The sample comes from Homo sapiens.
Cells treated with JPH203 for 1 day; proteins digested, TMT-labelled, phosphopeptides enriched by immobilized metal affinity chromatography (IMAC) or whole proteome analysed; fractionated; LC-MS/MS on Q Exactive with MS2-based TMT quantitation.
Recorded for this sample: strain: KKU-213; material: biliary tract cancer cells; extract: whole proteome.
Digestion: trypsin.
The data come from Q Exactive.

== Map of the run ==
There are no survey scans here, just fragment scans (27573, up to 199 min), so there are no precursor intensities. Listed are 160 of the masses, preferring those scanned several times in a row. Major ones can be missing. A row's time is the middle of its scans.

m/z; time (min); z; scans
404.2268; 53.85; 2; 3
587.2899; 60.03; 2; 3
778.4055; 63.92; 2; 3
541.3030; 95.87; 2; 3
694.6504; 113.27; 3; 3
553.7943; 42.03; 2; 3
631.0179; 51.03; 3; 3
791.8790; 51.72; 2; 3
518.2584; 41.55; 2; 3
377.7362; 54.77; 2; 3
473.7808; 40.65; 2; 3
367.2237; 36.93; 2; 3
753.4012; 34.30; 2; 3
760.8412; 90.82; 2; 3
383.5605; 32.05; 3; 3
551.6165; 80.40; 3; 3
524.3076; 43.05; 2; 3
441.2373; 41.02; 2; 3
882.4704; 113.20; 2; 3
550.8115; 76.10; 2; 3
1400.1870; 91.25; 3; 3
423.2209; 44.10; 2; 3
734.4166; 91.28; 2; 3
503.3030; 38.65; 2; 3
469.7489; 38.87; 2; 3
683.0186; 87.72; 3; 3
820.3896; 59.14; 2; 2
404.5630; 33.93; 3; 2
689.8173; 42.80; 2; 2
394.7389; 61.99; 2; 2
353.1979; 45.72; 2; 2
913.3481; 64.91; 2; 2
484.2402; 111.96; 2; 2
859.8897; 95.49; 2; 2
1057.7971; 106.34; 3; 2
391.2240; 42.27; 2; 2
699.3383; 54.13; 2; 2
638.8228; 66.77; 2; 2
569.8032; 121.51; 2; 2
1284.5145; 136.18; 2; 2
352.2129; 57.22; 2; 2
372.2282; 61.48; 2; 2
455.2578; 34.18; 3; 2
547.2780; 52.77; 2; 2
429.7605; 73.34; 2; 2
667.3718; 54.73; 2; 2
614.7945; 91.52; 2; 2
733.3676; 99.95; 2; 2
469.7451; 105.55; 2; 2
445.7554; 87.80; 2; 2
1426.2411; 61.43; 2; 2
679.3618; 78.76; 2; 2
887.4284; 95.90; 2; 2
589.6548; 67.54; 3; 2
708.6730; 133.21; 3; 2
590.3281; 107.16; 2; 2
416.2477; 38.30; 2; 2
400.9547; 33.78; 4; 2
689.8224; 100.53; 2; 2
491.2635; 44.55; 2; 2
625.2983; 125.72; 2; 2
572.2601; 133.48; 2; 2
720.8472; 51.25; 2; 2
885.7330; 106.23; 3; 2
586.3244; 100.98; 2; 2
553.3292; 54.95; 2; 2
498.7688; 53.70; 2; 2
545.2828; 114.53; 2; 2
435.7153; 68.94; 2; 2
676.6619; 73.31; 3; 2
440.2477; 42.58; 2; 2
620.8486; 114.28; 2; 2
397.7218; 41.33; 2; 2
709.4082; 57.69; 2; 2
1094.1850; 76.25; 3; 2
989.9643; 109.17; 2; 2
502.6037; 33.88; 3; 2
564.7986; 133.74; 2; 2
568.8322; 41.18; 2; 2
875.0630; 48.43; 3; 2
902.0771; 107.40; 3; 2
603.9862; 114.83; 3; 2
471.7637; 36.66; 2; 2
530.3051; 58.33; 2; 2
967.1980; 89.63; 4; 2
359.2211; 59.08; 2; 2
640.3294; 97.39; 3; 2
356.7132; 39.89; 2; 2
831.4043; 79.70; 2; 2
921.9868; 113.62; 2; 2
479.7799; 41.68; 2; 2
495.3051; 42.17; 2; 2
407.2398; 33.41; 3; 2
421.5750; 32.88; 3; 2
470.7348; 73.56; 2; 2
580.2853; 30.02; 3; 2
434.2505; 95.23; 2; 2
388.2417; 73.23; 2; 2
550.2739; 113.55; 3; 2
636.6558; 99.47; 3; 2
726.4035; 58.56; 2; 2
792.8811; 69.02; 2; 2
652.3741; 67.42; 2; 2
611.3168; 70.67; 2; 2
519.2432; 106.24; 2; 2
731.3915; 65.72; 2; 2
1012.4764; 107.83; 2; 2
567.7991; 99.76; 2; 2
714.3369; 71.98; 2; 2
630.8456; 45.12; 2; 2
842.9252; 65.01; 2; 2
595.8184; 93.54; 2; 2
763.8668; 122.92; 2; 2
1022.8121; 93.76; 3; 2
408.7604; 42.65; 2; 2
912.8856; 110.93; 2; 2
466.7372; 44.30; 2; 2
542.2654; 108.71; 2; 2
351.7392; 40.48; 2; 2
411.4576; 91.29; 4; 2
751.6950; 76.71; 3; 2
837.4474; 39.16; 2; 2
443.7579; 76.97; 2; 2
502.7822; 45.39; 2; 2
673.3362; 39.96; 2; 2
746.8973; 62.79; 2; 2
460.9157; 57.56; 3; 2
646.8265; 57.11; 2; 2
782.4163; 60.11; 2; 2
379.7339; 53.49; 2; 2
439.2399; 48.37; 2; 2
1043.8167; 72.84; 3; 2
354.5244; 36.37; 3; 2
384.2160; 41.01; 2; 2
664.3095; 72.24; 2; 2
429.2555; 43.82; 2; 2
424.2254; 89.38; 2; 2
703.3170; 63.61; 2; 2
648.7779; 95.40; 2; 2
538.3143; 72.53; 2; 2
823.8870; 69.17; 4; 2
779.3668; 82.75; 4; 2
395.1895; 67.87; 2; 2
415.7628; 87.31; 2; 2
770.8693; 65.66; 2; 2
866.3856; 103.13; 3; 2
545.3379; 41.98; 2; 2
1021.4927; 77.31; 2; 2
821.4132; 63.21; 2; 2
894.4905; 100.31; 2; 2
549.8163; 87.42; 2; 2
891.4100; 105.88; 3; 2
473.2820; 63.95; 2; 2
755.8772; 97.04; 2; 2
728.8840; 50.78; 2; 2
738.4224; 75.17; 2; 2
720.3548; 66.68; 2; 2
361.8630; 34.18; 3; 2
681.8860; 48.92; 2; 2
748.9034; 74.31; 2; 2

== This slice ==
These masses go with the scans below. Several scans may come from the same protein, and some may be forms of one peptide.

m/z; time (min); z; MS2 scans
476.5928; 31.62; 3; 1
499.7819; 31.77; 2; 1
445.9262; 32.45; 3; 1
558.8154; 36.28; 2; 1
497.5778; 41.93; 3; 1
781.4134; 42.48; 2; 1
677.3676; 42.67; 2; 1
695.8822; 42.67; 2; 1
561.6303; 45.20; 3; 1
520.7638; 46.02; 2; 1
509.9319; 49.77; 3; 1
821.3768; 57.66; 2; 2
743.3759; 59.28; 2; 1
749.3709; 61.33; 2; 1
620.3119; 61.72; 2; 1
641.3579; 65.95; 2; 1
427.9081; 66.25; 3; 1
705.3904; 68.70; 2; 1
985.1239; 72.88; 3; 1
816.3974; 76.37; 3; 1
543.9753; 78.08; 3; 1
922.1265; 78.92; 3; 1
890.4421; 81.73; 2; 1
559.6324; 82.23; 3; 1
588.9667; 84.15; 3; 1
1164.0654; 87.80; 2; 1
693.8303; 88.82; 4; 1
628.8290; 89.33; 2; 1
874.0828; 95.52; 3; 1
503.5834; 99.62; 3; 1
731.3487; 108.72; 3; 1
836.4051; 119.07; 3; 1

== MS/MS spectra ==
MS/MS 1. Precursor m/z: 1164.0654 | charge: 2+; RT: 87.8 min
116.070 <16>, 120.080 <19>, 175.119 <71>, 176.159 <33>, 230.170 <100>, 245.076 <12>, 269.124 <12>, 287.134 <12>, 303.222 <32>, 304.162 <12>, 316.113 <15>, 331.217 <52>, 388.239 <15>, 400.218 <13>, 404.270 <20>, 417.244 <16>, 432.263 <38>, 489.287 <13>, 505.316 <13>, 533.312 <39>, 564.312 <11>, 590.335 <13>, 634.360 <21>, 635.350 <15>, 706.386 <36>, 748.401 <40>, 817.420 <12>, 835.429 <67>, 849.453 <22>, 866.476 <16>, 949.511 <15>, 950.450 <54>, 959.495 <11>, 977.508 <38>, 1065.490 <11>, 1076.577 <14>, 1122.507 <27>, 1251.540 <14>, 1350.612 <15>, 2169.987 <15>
Leading candidate: (tmt)-TTTTNTQVEGDDEAAFLER - 99%
From: Isoform 4 of Caldesmon (CALD1, Q05682-4) (or a close relative)
Labelled peaks: 175.12 -> y1; 304.16 -> y2; 417.24 -> y3; 564.31 -> y4; 635.35 -> y5; 706.39 -> y6; 835.43 -> y7; 950.45 -> y8; 1065.49 -> y9; 1122.51 -> y10; 1251.54 -> y11; 1350.61 -> y12; 331.22 -> b1; 432.26 -> b2; 533.31 -> b3; 634.36 -> b4; 748.40 -> b5; 849.45 -> b6; 977.51 -> b7; 1076.58 -> b8; 287.13 -> y2-17; 400.22 -> y3-17; 817.42 -> y7-18; 959.50 -> b7-18; 303.22 -> a1; 404.27 -> a2; 505.32 -> a3; 949.51 -> a7; 245.08 -> int(DE); 316.11 -> int(DEA); 120.08 -> imm(F); 230.17 -> tag ion

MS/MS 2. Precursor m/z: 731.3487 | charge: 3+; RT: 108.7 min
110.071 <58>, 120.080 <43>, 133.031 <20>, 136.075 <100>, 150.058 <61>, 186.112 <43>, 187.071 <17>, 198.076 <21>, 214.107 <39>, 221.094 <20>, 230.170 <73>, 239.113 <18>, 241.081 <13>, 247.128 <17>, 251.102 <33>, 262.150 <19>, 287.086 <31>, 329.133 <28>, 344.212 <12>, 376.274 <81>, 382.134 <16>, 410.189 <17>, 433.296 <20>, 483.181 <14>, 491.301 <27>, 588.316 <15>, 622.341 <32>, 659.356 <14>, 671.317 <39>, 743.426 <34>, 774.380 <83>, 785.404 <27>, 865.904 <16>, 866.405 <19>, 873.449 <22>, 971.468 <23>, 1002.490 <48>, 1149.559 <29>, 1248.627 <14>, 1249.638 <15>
Leading candidate: (tmt)-ATGEADVEFVTHEDAVAAM - 99%
From: Heterogeneous nuclear ribonucleoprotein H3 (HNRNPH3, P31942)
Labelled peaks: 150.06 -> y1; 221.09 -> y2; 588.32 -> b4; 659.36 -> b5; 774.38 -> b6; 873.45 -> b7; 1002.49 -> b8; 1149.56 -> b9; 1248.63 -> b10; 865.90 -> b14^2; 382.13 -> int(HED); 483.18 -> int(THED); 110.07 -> imm(H); 120.08 -> imm(F); 230.17 -> tag ion; 866.41 -> b14^2 isotope; 1249.64 -> b10 isotope

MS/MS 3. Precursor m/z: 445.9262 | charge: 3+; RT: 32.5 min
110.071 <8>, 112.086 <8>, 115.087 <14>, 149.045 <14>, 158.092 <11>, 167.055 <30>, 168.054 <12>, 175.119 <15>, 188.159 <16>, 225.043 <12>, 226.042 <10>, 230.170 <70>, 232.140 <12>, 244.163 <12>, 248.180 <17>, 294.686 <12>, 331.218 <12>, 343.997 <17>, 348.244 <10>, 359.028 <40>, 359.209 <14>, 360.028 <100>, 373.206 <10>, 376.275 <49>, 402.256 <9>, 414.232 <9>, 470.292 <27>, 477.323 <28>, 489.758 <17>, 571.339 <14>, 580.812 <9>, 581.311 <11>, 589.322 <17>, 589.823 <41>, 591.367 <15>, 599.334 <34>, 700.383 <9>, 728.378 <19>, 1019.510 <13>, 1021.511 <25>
Leading candidate: (tmt)-TREENTK(tmt) - 99%
From: RNA polymerase II-associated protein 3 (RPAP3, Q9H6T3)
Labelled peaks: 376.28 -> y1; 477.32 -> y2; 591.37 -> y3; 331.22 -> b1; 244.16 -> b2^2; 373.21 -> b4^2; 470.29 -> b2-17; 599.33 -> b3-17; 728.38 -> b4-17; 112.09 -> imm(R-17); 230.17 -> tag ion

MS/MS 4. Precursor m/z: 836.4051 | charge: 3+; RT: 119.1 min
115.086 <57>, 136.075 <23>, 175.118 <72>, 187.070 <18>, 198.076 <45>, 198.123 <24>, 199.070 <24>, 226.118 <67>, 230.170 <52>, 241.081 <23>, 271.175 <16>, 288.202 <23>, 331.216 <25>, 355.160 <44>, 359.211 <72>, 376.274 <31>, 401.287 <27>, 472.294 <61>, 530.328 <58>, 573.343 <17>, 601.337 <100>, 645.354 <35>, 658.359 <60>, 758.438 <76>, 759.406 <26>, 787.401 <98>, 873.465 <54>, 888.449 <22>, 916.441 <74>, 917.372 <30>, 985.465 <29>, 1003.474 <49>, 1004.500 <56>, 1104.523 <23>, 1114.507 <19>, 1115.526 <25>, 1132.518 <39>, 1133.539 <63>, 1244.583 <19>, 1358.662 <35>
Leading candidate: (tmt)-ELEGEESEP(ox)QEMDIDEILR via the M+1 peak - 75%; (tmt)-ELEGEESEPQEM(ox)DIDEILR via the M+1 peak - 15%
From: Chromodomain-helicase-DNA-binding protein 2 (CHD2, O14647)
Labelled peaks (top candidate): 175.12 -> y1; 288.20 -> y2; 401.29 -> y3; 530.33 -> y4; 645.35 -> y5; 758.44 -> y6; 873.47 -> y7; 1004.50 -> y8; 1133.54 -> y9; 359.21 -> b1; 472.29 -> b2; 601.34 -> b3; 658.36 -> b4; 787.40 -> b5; 916.44 -> b6; 1003.47 -> b7; 1132.52 -> b8; 271.18 -> y2-17; 1115.53 -> y9-18; 1244.58 -> y10-17; 985.47 -> b7-18; 1114.51 -> b8-18; 331.22 -> a1; 573.34 -> a3; 759.41 -> a5; 888.45 -> a6; 1104.52 -> a8; 187.07 -> int(EG); 230.17 -> tag ion

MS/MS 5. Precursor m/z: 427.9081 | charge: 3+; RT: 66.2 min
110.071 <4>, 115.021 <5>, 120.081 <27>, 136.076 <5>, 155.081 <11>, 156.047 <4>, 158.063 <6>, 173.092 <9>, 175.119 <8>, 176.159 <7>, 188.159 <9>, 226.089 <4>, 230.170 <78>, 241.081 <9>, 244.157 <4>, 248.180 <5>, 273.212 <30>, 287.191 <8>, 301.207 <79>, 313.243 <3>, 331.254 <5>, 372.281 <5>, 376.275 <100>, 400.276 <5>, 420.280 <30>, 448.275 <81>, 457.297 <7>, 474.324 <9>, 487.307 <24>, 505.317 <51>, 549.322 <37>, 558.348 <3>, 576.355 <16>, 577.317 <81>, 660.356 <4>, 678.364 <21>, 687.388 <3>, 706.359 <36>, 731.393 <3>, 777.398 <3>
Leading candidate: (tmt)-AFEEAEK(tmt) - 99%
From: Transitional endoplasmic reticulum ATPase (VCP, P55072)
Labelled peaks: 376.28 -> y1; 505.32 -> y2; 576.36 -> y3; 301.21 -> b1; 448.28 -> b2; 577.32 -> b3; 706.36 -> b4; 777.40 -> b5; 487.31 -> y2-18; 244.16 -> y2-18^2; 558.35 -> y3-18; 687.39 -> y4-18; 273.21 -> a1; 420.28 -> a2; 549.32 -> a3; 678.36 -> a4; 120.08 -> imm(F); 230.17 -> tag ion

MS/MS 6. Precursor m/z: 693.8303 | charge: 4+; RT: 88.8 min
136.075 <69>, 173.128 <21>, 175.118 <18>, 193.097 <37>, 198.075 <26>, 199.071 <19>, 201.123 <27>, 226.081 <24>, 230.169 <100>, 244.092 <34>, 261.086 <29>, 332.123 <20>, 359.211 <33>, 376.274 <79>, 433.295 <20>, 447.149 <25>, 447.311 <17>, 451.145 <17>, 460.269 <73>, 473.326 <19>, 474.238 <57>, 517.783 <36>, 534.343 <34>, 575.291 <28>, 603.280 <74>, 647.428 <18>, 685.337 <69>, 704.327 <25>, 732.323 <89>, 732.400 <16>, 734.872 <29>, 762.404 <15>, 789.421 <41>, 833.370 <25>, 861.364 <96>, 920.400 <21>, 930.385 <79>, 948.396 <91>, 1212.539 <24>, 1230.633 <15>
Leading candidate: (tmt)-EDEEESLNEVGYDDIGGC(cam)RK(tmt) - 99%
From: Transitional endoplasmic reticulum ATPase (VCP, P55072)
Labelled peaks: 376.27 -> y1; 460.27 -> y6^2; 517.78 -> y7^2; 575.29 -> y8^2; 685.34 -> y10^2; 734.87 -> y11^2; 359.21 -> b1; 474.24 -> b2; 603.28 -> b3; 732.32 -> b4; 861.36 -> b5; 948.40 -> b6; 732.40 -> y4-17; 789.42 -> y5-17; 930.39 -> b6-18; 704.33 -> a4; 833.37 -> a5; 920.40 -> a6; 173.13 -> int(SL-28); 201.12 -> int(SL); 226.08 -> int(NE-18); 244.09 -> int(NE); 451.15 -> int(GYDD); 136.08 -> imm(Y); 230.17 -> tag ion

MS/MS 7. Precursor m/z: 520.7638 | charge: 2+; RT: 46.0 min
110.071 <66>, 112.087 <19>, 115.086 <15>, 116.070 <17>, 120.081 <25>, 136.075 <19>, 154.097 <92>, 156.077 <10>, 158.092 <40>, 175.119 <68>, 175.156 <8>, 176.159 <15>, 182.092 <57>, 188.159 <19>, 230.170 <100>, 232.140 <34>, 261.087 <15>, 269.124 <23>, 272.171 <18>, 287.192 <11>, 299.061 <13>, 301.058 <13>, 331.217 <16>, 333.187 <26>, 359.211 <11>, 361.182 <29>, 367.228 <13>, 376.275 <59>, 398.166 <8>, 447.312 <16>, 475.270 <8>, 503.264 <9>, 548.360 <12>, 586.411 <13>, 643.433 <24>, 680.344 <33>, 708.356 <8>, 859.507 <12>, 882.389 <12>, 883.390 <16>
Leading candidate: (tmt)-TFSDEGR - 98%
From: Zinc finger and BTB domain-containing protein 14 (ZBTB14, O43829)
Labelled peaks: 175.12 -> y1; 232.14 -> y2; 361.18 -> y3; 331.22 -> b1; 680.34 -> b4; 158.09 -> y1-17; 112.09 -> imm(R-17); 120.08 -> imm(F); 230.17 -> tag ion

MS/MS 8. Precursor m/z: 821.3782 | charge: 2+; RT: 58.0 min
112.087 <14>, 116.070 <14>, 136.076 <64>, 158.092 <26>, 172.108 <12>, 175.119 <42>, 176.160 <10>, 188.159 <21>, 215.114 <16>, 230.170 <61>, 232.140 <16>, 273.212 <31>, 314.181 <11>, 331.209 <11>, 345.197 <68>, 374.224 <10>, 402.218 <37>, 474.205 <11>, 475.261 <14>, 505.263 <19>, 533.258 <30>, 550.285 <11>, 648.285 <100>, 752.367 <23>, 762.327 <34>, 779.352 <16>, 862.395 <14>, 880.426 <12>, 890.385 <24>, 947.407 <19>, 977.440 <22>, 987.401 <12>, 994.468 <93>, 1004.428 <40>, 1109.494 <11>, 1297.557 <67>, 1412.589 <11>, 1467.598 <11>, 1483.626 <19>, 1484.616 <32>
Leading candidate: (tmt)-DGMDNQGGYGSVGR - 99%
From: Heterogeneous nuclear ribonucleoprotein H3 (HNRNPH3, P31942)
Labelled peaks: 175.12 -> y1; 232.14 -> y2; 331.21 -> y3; 475.26 -> y5; 752.37 -> y8; 880.43 -> y9; 994.47 -> y10; 1109.49 -> y11; 1297.56 -> y13; 345.20 -> b1; 402.22 -> b2; 533.26 -> b3; 648.29 -> b4; 762.33 -> b5; 890.39 -> b6; 947.41 -> b7; 1004.43 -> b8; 158.09 -> y1-17; 215.11 -> y2-17; 314.18 -> y3-17; 977.44 -> y10-17; 987.40 -> b8-17; 374.22 -> a2; 505.26 -> a3; 862.40 -> a6; 112.09 -> imm(R-17); 136.08 -> imm(Y); 230.17 -> tag ion

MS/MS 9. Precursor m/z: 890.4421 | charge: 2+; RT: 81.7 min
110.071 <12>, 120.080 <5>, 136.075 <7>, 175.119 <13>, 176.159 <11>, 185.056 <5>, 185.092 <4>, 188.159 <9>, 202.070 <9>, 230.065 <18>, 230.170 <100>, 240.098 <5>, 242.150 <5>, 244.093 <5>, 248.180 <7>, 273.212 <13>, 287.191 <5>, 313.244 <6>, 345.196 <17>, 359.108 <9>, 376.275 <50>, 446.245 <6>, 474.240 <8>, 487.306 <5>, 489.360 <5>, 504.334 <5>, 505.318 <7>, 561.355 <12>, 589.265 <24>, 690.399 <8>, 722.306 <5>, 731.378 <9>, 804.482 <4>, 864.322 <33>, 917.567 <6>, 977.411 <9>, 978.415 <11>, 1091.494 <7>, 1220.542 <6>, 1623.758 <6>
Leading candidate: (tmt)-DEDC(cam)DLLEGQK(tmt) - 99%
From: Protein odr-4 homolog (ODR4, Q5SWX8)
Labelled peaks: 376.28 -> y1; 504.33 -> y2; 561.36 -> y3; 690.40 -> y4; 345.20 -> b1; 474.24 -> b2; 589.27 -> b3; 864.32 -> b5; 977.41 -> b6; 487.31 -> y2-17; 446.25 -> a2; 230.17 -> tag ion

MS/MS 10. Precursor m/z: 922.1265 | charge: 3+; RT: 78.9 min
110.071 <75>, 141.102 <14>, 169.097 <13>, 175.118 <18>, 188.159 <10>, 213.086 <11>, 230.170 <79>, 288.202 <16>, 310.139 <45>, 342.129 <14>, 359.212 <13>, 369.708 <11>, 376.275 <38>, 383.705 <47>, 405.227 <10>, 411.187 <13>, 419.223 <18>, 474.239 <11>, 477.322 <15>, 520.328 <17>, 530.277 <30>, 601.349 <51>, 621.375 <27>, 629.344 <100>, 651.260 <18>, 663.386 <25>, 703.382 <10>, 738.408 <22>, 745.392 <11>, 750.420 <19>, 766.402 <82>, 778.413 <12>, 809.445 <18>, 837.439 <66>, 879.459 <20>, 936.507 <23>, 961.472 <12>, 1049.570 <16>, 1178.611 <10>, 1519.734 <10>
Leading candidate: (tmt)-EGGGVHAVPPDPEDEGLEETGSK(tmt) - 99%
From: Vacuolar fusion protein MON1 homolog B (MON1B, Q7L1V2)
Labelled peaks: 376.28 -> y1; 520.33 -> y3; 621.38 -> y4; 750.42 -> y5; 879.46 -> y6; 1049.57 -> y8; 1178.61 -> y9; 1519.73 -> y12; 359.21 -> b1; 530.28 -> b4; 629.34 -> b5; 766.40 -> b6; 383.71 -> b6^2; 837.44 -> b7; 419.22 -> b7^2; 936.51 -> b8; 601.35 -> a5; 738.41 -> a6; 809.45 -> a7; 213.09 -> int(PD); 310.14 -> int(PPD); 342.13 -> int(DPE); 651.26 -> int(PPDPED); 110.07 -> imm(H); 230.17 -> tag ion

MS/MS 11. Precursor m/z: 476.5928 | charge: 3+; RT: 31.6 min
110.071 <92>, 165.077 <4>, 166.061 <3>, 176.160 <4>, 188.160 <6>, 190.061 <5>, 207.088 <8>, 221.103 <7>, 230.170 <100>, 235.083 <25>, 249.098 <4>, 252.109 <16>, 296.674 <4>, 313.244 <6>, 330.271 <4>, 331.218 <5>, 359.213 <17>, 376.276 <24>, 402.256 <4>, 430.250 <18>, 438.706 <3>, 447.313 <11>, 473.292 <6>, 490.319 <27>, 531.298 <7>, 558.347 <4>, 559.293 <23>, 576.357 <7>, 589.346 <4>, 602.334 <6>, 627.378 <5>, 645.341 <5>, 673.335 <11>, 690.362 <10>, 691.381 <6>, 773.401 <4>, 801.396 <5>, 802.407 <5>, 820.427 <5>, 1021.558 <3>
Leading candidate: (tmt)-EAENQHNK(tmt) - 99%
From: Beta-1,4-glucuronyltransferase 1 (B4GAT1, O43505)
Labelled peaks: 376.28 -> y1; 490.32 -> y2; 627.38 -> y3; 359.21 -> b1; 430.25 -> b2; 559.29 -> b3; 673.34 -> b4; 801.40 -> b5; 473.29 -> y2-17; 331.22 -> a1; 402.26 -> a2; 531.30 -> a3; 645.34 -> a4; 773.40 -> a5; 252.11 -> int(HN); 110.07 -> imm(H); 230.17 -> tag ion; 802.41 -> b5 isotope

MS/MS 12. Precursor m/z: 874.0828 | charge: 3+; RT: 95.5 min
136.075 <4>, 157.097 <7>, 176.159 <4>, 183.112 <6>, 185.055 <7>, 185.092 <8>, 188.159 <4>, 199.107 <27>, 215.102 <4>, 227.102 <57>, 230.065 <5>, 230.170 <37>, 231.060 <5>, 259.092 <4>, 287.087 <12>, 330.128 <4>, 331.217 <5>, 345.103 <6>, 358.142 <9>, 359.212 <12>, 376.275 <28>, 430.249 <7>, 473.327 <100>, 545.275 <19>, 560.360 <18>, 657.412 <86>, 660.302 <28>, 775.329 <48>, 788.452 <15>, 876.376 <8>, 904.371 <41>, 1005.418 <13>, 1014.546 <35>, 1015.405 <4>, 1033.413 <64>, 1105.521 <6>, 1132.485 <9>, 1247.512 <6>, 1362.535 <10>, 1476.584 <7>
Leading candidate: (tmt)-EADDDEEVDDNIPEM(ox)PSPK(tmt) via the M+1 peak - 80%; (tmt)-EADDDEEVDDNIP(ox)EMPSPK(tmt) via the M+1 peak - 5%
From: DNA (cytosine-5)-methyltransferase 1 (DNMT1, P26358)
Labelled peaks (top candidate): 376.28 -> y1; 473.33 -> y2; 560.36 -> y3; 657.41 -> y4; 359.21 -> b1; 430.25 -> b2; 545.28 -> b3; 660.30 -> b4; 775.33 -> b5; 904.37 -> b6; 1033.41 -> b7; 1132.49 -> b8; 1247.51 -> b9; 1362.54 -> b10; 1476.58 -> b11; 1015.41 -> b7-18; 331.22 -> a1; 876.38 -> a6; 1005.42 -> a7; 157.10 -> int(PS-28); 185.09 -> int(PS); 199.11 -> int(PE-28); 215.10 -> int(VD); 227.10 -> int(PE); 231.06 -> int(DD); 259.09 -> int(EE); 330.13 -> int(VDD); 345.10 -> int(DDN); 230.17 -> tag ion

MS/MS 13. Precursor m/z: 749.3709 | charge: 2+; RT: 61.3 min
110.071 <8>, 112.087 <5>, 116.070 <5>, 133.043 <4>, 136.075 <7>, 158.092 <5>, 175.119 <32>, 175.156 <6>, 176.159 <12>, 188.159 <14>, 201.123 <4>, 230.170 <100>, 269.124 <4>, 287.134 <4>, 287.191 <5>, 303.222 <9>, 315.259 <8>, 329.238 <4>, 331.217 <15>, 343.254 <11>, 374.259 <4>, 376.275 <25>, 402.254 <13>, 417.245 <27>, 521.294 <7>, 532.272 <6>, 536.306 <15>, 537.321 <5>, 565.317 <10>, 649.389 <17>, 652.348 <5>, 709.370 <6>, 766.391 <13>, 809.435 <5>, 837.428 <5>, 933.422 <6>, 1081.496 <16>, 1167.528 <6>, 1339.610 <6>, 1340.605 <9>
Leading candidate: (tmt)-TAYSGGAEDLER - 99%
From: RNA-binding motif protein, X-linked 2 (RBMX2, Q9Y388)
Labelled peaks: 175.12 -> y1; 417.25 -> y3; 532.27 -> y4; 933.42 -> y9; 1167.53 -> y11; 331.22 -> b1; 402.25 -> b2; 565.32 -> b3; 652.35 -> b4; 709.37 -> b5; 766.39 -> b6; 837.43 -> b7; 1081.50 -> b9; 158.09 -> y1-17; 287.13 -> y2-17; 303.22 -> a1; 374.26 -> a2; 537.32 -> a3; 809.44 -> a7; 112.09 -> imm(R-17); 136.08 -> imm(Y); 230.17 -> tag ion

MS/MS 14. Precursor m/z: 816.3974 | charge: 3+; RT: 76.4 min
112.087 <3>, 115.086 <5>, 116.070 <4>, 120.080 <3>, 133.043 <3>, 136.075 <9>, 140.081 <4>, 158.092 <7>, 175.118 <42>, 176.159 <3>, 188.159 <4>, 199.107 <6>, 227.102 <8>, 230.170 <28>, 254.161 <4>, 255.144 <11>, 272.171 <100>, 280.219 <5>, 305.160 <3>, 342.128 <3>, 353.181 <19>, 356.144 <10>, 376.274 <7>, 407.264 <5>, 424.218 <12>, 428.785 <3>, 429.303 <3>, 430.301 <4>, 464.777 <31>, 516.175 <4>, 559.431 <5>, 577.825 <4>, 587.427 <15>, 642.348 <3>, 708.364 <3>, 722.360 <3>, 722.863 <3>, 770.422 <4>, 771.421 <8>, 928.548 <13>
Leading candidate: (tmt)-K(tmt)PEDPEEC(cam)PEEVYDPR - 99%
From: PSME3-interacting protein (PSME3IP1, Q9GZU8)
Labelled peaks: 175.12 -> y1; 272.17 -> y2; 587.43 -> b1; 407.26 -> b3^2; 928.55 -> b4; 464.78 -> b4^2; 577.83 -> b6^2; 642.35 -> b7^2; 722.36 -> b8^2; 158.09 -> y1-17; 254.16 -> y2-18; 255.14 -> y2-17; 559.43 -> a1; 199.11 -> int(PE-28); 227.10 -> int(PE); 342.13 -> int(PED); 356.14 -> int(PEE); 516.18 -> int(PEEC(cam)); 112.09 -> imm(R-17); 133.04 -> imm(C(cam)); 136.08 -> imm(Y); 230.17 -> tag ion; 722.86 -> b8^2 isotope

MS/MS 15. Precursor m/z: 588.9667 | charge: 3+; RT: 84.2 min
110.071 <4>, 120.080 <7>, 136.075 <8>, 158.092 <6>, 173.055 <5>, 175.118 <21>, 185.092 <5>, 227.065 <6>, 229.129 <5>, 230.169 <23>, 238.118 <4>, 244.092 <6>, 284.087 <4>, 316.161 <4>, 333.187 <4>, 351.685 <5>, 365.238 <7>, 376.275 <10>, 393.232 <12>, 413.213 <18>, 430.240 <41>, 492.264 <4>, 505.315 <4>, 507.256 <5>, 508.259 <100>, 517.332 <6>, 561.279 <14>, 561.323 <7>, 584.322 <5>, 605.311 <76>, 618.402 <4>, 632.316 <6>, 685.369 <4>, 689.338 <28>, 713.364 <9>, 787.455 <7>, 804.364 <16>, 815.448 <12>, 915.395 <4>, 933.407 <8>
Leading candidate: (tmt)-SAAVSGAGT(ph)PVAGPTGR - 35%; (tmt)-SAAVS(ph)GAGTPVAGPTGR - 25%; (tmt)-S(ph)AAVSGAGTPVAGPTGR - 5%
From: SNARE-associated protein Snapin (SNAPIN, O95295), if the peptide is right
Labelled peaks (top candidate): 175.12 -> y1; 333.19 -> y3; 430.24 -> y4; 689.34 -> y15^2; 158.09 -> y1-17; 316.16 -> y3-17; 413.21 -> y4-17; 230.17 -> tag ion

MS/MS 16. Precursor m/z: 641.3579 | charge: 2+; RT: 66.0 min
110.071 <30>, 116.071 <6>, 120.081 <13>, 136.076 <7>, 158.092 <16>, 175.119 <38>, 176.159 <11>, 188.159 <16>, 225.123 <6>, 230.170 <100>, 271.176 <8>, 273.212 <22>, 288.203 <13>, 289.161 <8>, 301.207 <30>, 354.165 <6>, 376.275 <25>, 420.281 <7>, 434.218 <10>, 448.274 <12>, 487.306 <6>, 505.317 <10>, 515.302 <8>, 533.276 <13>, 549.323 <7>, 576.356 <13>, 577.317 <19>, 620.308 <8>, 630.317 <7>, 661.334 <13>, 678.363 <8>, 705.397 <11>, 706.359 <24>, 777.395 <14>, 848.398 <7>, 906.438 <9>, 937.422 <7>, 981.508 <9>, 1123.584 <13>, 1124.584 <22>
The same neutral mass as scan 5, in a different charge state and at about the same time. Shared peaks include scan 5's b1, b2, b3, b4, b5, y1, y2 and y3.
Leading candidate: (tmt)-AFEEAEK(tmt) - 99%
From: Transitional endoplasmic reticulum ATPase (VCP, P55072)
Labelled peaks: 376.28 -> y1; 505.32 -> y2; 576.36 -> y3; 705.40 -> y4; 981.51 -> y6; 301.21 -> b1; 448.27 -> b2; 577.32 -> b3; 706.36 -> b4; 777.40 -> b5; 906.44 -> b6; 487.31 -> y2-18; 273.21 -> a1; 420.28 -> a2; 549.32 -> a3; 678.36 -> a4; 120.08 -> imm(F); 230.17 -> tag ion

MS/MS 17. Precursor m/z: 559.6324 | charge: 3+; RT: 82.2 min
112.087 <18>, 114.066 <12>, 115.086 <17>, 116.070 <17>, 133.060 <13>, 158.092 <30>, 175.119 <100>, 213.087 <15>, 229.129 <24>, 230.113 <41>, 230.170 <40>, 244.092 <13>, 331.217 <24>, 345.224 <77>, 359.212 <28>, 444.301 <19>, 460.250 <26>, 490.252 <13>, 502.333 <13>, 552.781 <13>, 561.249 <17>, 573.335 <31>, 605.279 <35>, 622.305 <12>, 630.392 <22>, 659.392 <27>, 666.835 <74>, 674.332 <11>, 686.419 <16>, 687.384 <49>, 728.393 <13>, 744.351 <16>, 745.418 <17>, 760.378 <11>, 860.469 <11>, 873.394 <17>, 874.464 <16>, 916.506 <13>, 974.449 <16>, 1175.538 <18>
Leading candidate: (tmt)-EMDRETLIDVAR - 99%
From: T-complex protein 1 subunit zeta (CCT6A, P40227)
Labelled peaks: 175.12 -> y1; 345.22 -> y3; 460.25 -> y4; 573.34 -> y5; 686.42 -> y6; 916.51 -> y8; 359.21 -> b1; 490.25 -> b2; 605.28 -> b3; 552.78 -> b7^2; 666.84 -> b9^2; 158.09 -> y1-17; 229.13 -> y2-17; 744.35 -> b4-17; 873.39 -> b5-17; 974.45 -> b6-17; 331.22 -> a1; 112.09 -> imm(R-17); 230.17 -> tag ion

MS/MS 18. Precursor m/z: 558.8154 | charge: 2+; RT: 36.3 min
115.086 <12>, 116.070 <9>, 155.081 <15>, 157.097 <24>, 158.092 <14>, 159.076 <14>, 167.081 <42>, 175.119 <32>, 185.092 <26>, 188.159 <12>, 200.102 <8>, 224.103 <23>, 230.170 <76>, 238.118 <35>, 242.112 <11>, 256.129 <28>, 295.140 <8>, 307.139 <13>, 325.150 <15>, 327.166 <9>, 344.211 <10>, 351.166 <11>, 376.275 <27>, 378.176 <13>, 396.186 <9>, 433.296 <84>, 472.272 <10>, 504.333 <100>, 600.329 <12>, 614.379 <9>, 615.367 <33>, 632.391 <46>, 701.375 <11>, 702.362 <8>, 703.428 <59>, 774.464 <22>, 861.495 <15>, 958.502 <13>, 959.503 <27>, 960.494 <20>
Leading candidate: TGPSAAQAGK(tmt) - 99%
From: Treacle protein (TCOF1, Q13428)
Labelled peaks: 376.28 -> y1; 433.30 -> y2; 504.33 -> y3; 632.39 -> y4; 703.43 -> y5; 774.46 -> y6; 861.50 -> y7; 159.08 -> b2; 256.13 -> b3; 614.38 -> y4-18; 615.37 -> y4-17; 238.12 -> b3-18; 325.15 -> b4-18; 396.19 -> b5-18; 155.08 -> int(GP); 157.10 -> int(PS-28); 167.08 -> int(PS-18); 185.09 -> int(PS); 200.10 -> int(AQ); 224.10 -> int(GPS-18); 242.11 -> int(GPS); 327.17 -> int(PSAA); 230.17 -> tag ion

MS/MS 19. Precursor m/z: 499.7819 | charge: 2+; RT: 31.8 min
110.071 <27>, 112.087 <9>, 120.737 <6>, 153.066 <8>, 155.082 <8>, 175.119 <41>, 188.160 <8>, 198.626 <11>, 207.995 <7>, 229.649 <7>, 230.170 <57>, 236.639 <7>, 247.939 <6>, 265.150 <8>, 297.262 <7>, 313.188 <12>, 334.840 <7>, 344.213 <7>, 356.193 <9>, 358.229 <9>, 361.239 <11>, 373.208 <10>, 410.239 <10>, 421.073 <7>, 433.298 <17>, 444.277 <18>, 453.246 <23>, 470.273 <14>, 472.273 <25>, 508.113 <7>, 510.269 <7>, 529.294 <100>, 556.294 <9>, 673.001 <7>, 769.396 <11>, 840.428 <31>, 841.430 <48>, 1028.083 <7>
Leading candidate: (tmt)-GGQGPPTR - 65%
From: E3 ubiquitin-protein ligase Jade-2 (JADE2, Q9NQC1), if the peptide is right
Labelled peaks: 175.12 -> y1; 470.27 -> y4; 344.21 -> b2; 472.27 -> b3; 529.29 -> b4; 356.19 -> y3-17; 453.25 -> y4-17; 510.27 -> y5-17; 444.28 -> a3; 112.09 -> imm(R-17); 230.17 -> tag ion

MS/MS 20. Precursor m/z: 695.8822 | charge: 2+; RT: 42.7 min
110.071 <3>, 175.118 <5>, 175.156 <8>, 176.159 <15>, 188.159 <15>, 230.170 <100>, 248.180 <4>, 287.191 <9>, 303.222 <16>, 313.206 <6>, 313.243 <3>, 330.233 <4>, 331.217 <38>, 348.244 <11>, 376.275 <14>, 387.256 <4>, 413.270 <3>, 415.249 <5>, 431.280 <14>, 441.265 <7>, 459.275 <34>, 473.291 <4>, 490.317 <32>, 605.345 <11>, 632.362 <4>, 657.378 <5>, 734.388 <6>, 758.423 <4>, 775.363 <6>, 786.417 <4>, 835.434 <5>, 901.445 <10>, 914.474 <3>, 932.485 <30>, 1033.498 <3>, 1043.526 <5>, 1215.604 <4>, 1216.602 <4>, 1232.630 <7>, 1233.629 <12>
Leading candidate: (tmt)-TQPTEDNK(tmt) - 99%
From: DNA (cytosine-5)-methyltransferase 1 (DNMT1, P26358)
Labelled peaks: 376.28 -> y1; 490.32 -> y2; 605.35 -> y3; 734.39 -> y4; 835.43 -> y5; 932.49 -> y6; 331.22 -> b1; 459.28 -> b2; 657.38 -> b4; 786.42 -> b5; 901.45 -> b6; 473.29 -> y2-17; 914.47 -> y6-18; 1043.53 -> y7-17; 441.27 -> b2-18; 303.22 -> a1; 431.28 -> a2; 758.42 -> a5; 230.17 -> tag ion

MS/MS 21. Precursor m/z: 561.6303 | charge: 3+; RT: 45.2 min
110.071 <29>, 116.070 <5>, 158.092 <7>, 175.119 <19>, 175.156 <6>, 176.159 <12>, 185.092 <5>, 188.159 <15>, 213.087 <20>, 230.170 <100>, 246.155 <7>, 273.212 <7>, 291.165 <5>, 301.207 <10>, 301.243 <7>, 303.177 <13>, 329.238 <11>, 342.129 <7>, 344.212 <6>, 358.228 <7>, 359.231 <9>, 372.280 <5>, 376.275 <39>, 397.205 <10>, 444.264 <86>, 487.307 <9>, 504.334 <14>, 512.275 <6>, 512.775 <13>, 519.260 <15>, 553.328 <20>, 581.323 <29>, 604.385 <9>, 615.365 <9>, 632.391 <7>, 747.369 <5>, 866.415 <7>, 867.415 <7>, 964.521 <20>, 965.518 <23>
Leading candidate: (tmt)-VDHPN(deam)EEQQK(tmt) - 95%
From: Fermitin family homolog 1 (FERMT1, Q9BQL6)
Labelled peaks: 376.28 -> y1; 504.33 -> y2; 632.39 -> y3; 329.24 -> b1; 444.26 -> b2; 581.32 -> b3; 291.17 -> b3^2; 397.21 -> b5^2; 487.31 -> y2-17; 615.37 -> y3-17; 301.24 -> a1; 553.33 -> a3; 185.09 -> int(PN(deam)-28); 213.09 -> int(PN(deam)); 342.13 -> int(PN(deam)E); 110.07 -> imm(H); 230.17 -> tag ion

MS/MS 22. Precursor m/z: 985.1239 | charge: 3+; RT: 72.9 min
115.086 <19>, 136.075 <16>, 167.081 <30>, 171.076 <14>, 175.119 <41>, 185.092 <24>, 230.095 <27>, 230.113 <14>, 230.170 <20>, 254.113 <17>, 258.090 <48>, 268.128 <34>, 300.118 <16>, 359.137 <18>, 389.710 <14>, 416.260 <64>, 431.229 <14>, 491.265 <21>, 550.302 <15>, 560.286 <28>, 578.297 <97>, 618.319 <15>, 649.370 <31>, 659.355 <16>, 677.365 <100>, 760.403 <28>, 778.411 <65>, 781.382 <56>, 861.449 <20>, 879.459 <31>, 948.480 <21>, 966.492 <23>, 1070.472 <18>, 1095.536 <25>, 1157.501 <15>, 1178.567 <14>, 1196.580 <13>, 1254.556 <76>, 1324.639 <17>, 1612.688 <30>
Leading candidate: (tmt)-SGGELYIDYEEEEMETVEQSTQR via the M+2 peak - 50%; (tmt)-RPDGC(cam)GVC(cam)GGDDSTC(cam)RLVSGNLTDR - 15%
From: KN motif and ankyrin repeat domain-containing protein 1 (KANK1, Q14678), if the peptide is right
Labelled peaks (top candidate): 175.12 -> y1; 491.27 -> y4; 948.48 -> y8; 560.29 -> b4; 136.08 -> imm(Y); 230.17 -> tag ion

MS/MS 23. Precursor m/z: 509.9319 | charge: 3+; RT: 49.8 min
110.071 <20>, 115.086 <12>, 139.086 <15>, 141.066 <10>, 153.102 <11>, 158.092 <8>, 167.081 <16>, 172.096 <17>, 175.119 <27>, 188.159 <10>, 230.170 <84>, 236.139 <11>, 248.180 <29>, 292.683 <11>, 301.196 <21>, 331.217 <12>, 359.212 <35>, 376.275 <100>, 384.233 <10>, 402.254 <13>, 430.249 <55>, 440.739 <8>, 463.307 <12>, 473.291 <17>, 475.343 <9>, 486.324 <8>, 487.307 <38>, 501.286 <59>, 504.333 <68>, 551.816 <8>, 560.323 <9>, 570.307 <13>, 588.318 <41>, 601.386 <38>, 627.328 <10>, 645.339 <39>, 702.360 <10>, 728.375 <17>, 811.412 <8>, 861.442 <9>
Leading candidate: (tmt)-EAASGTT(ph)PQK(tmt) - 80%; (tmt)-EAASGT(ph)TPQK(tmt) - 20%
From: Treacle protein (TCOF1, Q13428)
Labelled peaks (top candidate): 376.28 -> y1; 504.33 -> y2; 601.39 -> y3; 301.20 -> y3^2; 359.21 -> b1; 430.25 -> b2; 501.29 -> b3; 588.32 -> b4; 645.34 -> b5; 486.32 -> y2-18; 487.31 -> y2-17; 292.68 -> y3-17^2; 570.31 -> b4-18; 627.33 -> b5-18; 728.38 -> b6-18; 331.22 -> a1; 402.25 -> a2; 473.29 -> a3; 560.32 -> a4; 230.17 -> tag ion

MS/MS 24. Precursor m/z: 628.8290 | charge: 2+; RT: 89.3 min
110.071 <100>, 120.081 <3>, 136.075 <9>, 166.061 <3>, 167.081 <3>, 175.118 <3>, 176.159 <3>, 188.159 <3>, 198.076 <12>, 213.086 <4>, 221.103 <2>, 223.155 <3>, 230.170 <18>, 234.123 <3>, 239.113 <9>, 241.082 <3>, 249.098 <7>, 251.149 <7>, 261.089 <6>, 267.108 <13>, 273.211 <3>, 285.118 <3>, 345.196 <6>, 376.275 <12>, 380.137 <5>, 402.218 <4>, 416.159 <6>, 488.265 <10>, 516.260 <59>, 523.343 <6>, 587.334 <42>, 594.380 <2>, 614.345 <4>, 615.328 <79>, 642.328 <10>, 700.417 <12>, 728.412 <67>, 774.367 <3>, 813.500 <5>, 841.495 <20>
Leading candidate: (tmt)-DGNVLLHEM - 98%
From: T-complex protein 1 subunit zeta (CCT6A, P40227)
Labelled peaks: 416.16 -> y3; 642.33 -> y5; 345.20 -> b1; 402.22 -> b2; 516.26 -> b3; 615.33 -> b4; 728.41 -> b5; 841.50 -> b6; 261.09 -> y2-18; 488.27 -> a3; 587.33 -> a4; 700.42 -> a5; 813.50 -> a6; 223.16 -> int(LH-28); 239.11 -> int(HE-28); 249.10 -> int(HE-18); 251.15 -> int(LH); 267.11 -> int(HE); 110.07 -> imm(H); 230.17 -> tag ion

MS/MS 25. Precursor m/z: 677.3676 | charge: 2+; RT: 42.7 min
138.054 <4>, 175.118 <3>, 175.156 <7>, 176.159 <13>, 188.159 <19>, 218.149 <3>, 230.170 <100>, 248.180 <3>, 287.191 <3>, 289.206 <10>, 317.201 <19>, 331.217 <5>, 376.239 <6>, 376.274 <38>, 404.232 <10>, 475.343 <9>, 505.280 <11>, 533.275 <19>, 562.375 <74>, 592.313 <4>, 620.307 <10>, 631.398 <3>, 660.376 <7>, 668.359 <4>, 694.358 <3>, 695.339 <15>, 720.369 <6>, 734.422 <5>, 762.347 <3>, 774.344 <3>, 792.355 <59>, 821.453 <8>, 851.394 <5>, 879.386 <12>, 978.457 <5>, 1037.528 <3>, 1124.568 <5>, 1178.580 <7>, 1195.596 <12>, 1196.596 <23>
Leading candidate: (tmt)-SSESGN(deam)SVK(tmt) - 99%
From: PSME3-interacting protein (PSME3IP1, Q9GZU8)
Labelled peaks: 376.27 -> y1; 475.34 -> y2; 562.38 -> y3; 734.42 -> y5; 821.45 -> y6; 1037.53 -> y8; 317.20 -> b1; 404.23 -> b2; 533.28 -> b3; 620.31 -> b4; 792.36 -> b6; 879.39 -> b7; 978.46 -> b8; 660.38 -> y4-17; 774.34 -> b6-18; 289.21 -> a1; 376.24 -> a2; 505.28 -> a3; 592.31 -> a4; 851.39 -> a7; 668.36 -> precursor-18^2; 230.17 -> tag ion

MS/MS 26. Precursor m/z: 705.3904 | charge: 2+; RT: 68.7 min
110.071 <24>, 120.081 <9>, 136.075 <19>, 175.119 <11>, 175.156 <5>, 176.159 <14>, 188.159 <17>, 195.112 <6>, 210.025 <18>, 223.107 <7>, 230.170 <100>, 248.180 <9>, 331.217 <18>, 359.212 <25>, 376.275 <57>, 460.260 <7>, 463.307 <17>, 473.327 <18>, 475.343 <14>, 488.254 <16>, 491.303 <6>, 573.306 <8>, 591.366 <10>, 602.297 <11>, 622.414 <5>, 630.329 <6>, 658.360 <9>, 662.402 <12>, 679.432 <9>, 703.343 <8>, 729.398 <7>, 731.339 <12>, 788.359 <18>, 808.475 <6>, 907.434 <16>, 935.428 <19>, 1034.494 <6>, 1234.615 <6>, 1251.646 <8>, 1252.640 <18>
Leading candidate: (tmt)-EENEGFVK(tmt) - 99%
From: C-Jun-amino-terminal kinase-interacting protein 4 (SPAG9, O60271)
Labelled peaks: 376.28 -> y1; 475.34 -> y2; 622.41 -> y3; 679.43 -> y4; 808.48 -> y5; 359.21 -> b1; 488.25 -> b2; 602.30 -> b3; 731.34 -> b4; 788.36 -> b5; 935.43 -> b6; 1034.49 -> b7; 662.40 -> y4-17; 331.22 -> a1; 460.26 -> a2; 703.34 -> a4; 907.43 -> a6; 120.08 -> imm(F); 230.17 -> tag ion

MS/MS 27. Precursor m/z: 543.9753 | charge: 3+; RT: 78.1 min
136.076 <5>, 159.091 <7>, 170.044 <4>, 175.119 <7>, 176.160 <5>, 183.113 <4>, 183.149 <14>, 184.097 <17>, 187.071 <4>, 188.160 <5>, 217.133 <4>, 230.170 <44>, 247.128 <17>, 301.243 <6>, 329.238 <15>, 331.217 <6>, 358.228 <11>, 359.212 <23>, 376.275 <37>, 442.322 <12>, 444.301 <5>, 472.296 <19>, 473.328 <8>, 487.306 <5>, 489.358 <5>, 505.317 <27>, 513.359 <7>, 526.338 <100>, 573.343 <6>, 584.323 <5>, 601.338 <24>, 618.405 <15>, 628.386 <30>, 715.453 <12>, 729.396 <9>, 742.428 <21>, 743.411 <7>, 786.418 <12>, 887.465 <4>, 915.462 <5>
Leading candidate: (tmt)-ELEQGEPLEK(tmt) - 99%
From: Fermitin family homolog 1 (FERMT1, Q9BQL6)
Labelled peaks: 376.28 -> y1; 505.32 -> y2; 618.41 -> y3; 715.45 -> y4; 358.23 -> y4^2; 359.21 -> b1; 472.30 -> b2; 601.34 -> b3; 729.40 -> b4; 786.42 -> b5; 915.46 -> b6; 487.31 -> y2-18; 331.22 -> a1; 444.30 -> a2; 573.34 -> a3; 887.47 -> a6; 230.17 -> tag ion

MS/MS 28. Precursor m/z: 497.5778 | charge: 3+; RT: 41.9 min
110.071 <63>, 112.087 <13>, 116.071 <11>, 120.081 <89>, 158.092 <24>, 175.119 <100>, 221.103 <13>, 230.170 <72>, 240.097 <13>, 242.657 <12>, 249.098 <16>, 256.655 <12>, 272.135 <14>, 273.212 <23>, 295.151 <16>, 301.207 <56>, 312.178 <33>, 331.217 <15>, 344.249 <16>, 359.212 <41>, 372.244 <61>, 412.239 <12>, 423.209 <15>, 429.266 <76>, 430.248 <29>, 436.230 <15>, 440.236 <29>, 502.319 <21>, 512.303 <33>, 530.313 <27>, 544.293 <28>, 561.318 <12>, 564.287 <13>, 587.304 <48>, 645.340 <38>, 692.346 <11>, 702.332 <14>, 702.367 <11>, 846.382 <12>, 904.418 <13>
Leading candidate: (tmt)-AAGTDGSDFQHR - 99%
From: Protein jagunal homolog 1 (JAGN1, Q8N5M9)
Labelled peaks: 175.12 -> y1; 312.18 -> y2; 440.24 -> y3; 587.30 -> y4; 702.33 -> y5; 846.38 -> y7; 301.21 -> b1; 372.24 -> b2; 429.27 -> b3; 530.31 -> b4; 645.34 -> b5; 702.37 -> b6; 904.42 -> b8; 158.09 -> y1-17; 295.15 -> y2-17; 423.21 -> y3-17; 512.30 -> b4-18; 273.21 -> a1; 344.25 -> a2; 502.32 -> a4; 110.07 -> imm(H); 112.09 -> imm(R-17); 120.08 -> imm(F); 230.17 -> tag ion
Probable co-eluting peptide: (tmt)-EANQQQQFNR [z=3] - 430.25 -> b2; 436.23 -> y3; 544.29 -> b3; 564.29 -> y4; 692.35 -> y5

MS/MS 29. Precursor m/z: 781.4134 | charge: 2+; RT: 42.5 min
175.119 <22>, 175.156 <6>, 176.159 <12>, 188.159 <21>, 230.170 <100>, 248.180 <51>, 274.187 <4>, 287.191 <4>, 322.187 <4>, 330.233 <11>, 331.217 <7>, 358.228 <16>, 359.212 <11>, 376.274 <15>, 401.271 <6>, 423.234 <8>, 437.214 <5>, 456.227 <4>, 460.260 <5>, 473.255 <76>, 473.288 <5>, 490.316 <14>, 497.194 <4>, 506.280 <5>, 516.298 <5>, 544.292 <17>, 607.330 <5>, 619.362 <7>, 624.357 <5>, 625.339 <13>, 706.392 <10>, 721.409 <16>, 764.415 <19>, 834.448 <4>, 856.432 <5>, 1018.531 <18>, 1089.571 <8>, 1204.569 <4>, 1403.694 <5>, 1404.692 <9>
Leading candidate: (tmt)-QDAPSQSENK(tmt) - 99%
From: Condensin complex subunit 2 (NCAPH, Q15003)
Labelled peaks: 376.27 -> y1; 490.32 -> y2; 619.36 -> y3; 706.39 -> y4; 834.45 -> y5; 1018.53 -> y7; 1089.57 -> y8; 358.23 -> b1; 473.26 -> b2; 544.29 -> b3; 856.43 -> b6; 473.29 -> y2-17; 456.23 -> b2-17; 330.23 -> a1; 516.30 -> a3; 230.17 -> tag ion

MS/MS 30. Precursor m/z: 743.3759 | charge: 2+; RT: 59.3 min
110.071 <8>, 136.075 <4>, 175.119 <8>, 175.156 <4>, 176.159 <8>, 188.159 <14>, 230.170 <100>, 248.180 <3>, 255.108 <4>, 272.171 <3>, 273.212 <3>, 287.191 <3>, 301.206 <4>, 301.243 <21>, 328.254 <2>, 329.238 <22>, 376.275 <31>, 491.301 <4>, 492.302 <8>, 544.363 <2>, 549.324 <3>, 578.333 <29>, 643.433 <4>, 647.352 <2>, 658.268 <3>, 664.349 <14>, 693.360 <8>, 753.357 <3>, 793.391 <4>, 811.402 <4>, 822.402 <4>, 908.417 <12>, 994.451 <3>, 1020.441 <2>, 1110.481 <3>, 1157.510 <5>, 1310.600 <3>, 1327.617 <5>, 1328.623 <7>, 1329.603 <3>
Leading candidate: (tmt)-VYGDEN(deam)SDK(tmt) - 99%
From: C-Jun-amino-terminal kinase-interacting protein 4 (SPAG9, O60271)
Labelled peaks: 376.28 -> y1; 491.30 -> y2; 578.33 -> y3; 693.36 -> y4; 822.40 -> y5; 994.45 -> y7; 1157.51 -> y8; 329.24 -> b1; 492.30 -> b2; 549.32 -> b3; 664.35 -> b4; 793.39 -> b5; 908.42 -> b6; 1110.48 -> b8; 301.24 -> a1; 136.08 -> imm(Y); 230.17 -> tag ion

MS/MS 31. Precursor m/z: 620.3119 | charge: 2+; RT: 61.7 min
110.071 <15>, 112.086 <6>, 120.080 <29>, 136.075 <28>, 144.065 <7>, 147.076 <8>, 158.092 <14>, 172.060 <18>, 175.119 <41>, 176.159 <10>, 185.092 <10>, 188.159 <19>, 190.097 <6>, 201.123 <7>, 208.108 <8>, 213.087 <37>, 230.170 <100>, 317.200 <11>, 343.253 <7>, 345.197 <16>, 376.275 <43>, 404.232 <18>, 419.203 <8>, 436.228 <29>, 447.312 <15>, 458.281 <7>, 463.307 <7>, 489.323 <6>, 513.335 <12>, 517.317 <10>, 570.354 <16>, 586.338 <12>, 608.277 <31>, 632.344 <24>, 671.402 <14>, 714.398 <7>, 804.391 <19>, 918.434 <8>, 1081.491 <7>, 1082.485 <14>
Leading candidate: (tmt)-SSLN(deam)GDNFR - 99%
From: Leucyl-cystinyl aminopeptidase (LNPEP, Q9UIQ6)
Labelled peaks: 175.12 -> y1; 436.23 -> y3; 608.28 -> y5; 317.20 -> b1; 404.23 -> b2; 517.32 -> b3; 632.34 -> b4; 804.39 -> b6; 918.43 -> b7; 158.09 -> y1-17; 419.20 -> y3-17; 489.32 -> a3; 112.09 -> imm(R-17); 120.08 -> imm(F); 230.17 -> tag ion

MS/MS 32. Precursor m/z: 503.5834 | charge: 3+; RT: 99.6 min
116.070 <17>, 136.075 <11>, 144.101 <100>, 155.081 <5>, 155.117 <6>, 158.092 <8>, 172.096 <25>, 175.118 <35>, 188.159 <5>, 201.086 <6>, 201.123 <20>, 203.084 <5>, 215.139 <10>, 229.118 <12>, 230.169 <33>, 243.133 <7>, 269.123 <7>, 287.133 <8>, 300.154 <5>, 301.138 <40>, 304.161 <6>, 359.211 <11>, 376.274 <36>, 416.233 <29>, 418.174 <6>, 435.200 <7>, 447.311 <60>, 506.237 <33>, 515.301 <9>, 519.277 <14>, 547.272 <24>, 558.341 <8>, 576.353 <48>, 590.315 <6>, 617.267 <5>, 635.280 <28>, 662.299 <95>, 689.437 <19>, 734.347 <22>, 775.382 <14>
Leading candidate: unknown

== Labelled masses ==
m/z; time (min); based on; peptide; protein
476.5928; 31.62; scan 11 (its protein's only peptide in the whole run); (tmt)-EAENQHNK(tmt); B4GAT1 (rests on one peptide)
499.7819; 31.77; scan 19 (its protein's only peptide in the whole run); (tmt)-GGQGPPTR (uncertain); JADE2, if the peptide is right (rests on one peptide)
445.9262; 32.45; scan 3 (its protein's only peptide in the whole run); (tmt)-TREENTK(tmt); RPAP3 (rests on one peptide)
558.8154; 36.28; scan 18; TGPSAAQAGK(tmt); TCOF1
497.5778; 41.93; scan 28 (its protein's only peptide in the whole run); (tmt)-AAGTDGSDFQHR; JAGN1 (rests on one peptide)
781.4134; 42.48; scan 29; (tmt)-QDAPSQSENK(tmt); NCAPH
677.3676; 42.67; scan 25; (tmt)-SSESGN(deam)SVK(tmt); PSME3IP1
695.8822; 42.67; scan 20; (tmt)-TQPTEDNK(tmt); DNMT1
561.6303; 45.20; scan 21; (tmt)-VDHPN(deam)EEQQK(tmt); FERMT1
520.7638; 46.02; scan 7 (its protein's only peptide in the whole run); (tmt)-TFSDEGR; ZBTB14 (rests on one peptide)
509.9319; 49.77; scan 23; (tmt)-EAASGTT(ph)PQK(tmt) (site uncertain); TCOF1
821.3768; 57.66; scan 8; (tmt)-DGMDNQGGYGSVGR; HNRNPH3
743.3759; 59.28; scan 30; (tmt)-VYGDEN(deam)SDK(tmt); SPAG9
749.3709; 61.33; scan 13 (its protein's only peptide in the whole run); (tmt)-TAYSGGAEDLER; RBMX2 (rests on one peptide)
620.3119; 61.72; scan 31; (tmt)-SSLN(deam)GDNFR; LNPEP
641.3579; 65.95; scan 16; (tmt)-AFEEAEK(tmt); VCP
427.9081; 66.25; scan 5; (tmt)-AFEEAEK(tmt); VCP
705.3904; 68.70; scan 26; (tmt)-EENEGFVK(tmt); SPAG9
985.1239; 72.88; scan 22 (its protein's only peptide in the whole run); (tmt)-SGGELYIDYEEEEMETVEQSTQR via the M+2 peak (uncertain); KANK1, if the peptide is right (rests on one peptide)
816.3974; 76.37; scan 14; (tmt)-K(tmt)PEDPEEC(cam)PEEVYDPR; PSME3IP1
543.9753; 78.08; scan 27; (tmt)-ELEQGEPLEK(tmt); FERMT1
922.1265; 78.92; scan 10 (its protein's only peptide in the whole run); (tmt)-EGGGVHAVPPDPEDEGLEETGSK(tmt); MON1B (rests on one peptide)
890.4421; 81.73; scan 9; (tmt)-DEDC(cam)DLLEGQK(tmt); ODR4
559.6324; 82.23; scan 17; (tmt)-EMDRETLIDVAR; CCT6A
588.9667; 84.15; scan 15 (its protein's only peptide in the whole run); (tmt)-SAAVSGAGT(ph)PVAGPTGR (only a guess); SNAPIN, if the peptide is right (rests on one peptide)
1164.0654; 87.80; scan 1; (tmt)-TTTTNTQVEGDDEAAFLER; CALD1 (or a close relative)
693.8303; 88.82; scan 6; (tmt)-EDEEESLNEVGYDDIGGC(cam)RK(tmt); VCP
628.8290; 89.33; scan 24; (tmt)-DGNVLLHEM; CCT6A
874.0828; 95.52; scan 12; (tmt)-EADDDEEVDDNIPEM(ox)PSPK(tmt) via the M+1 peak (site uncertain); DNMT1
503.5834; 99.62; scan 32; unlabelled; -
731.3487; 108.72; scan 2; (tmt)-ATGEADVEFVTHEDAVAAM; HNRNPH3
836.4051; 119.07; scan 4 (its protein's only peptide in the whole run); (tmt)-ELEGEESEP(ox)QEMDIDEILR via the M+1 peak (site uncertain); CHD2 (rests on one peptide)

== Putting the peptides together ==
- Scans 2 and 8: 2 peptides of Heterogeneous nuclear ribonucleoprotein H3 (HNRNPH3, P31942). These scans cover residues 233-251 and 288-301 of its 346 residues.
- Scans 5, 6 and 16: 2 peptides of Transitional endoplasmic reticulum ATPase (VCP, P55072). These scans cover residues 192-211 and 289-295 of its 806 residues.
- Scans 12 and 20: 2 peptides of DNA (cytosine-5)-methyltransferase 1 (DNMT1, P26358). These scans cover residues 698-716 and 882-889 of its 1616 residues.
- Scans 14 and 25: 2 peptides of PSME3-interacting protein (PSME3IP1, Q9GZU8). These scans cover residues 37-52 and 161-169 of its 254 residues.
- Scans 17 and 24: 2 peptides of T-complex protein 1 subunit zeta (CCT6A, P40227). These scans cover residues 59-67 and 142-153 of its 531 residues.
- Scans 18 and 23: 2 peptides of Treacle protein (TCOF1, Q13428). These scans cover residues 919-928 and 1264-1273 of its 1488 residues.
- Scans 21 and 27: 2 peptides of Fermitin family homolog 1 (FERMT1, Q9BQL6). These scans cover residues 18-27 and 408-417 of its 677 residues.
- Scans 26 and 30: 2 peptides of C-Jun-amino-terminal kinase-interacting protein 4 (SPAG9, O60271). These scans cover residues 296-303 and 1192-1200 of its 1321 residues.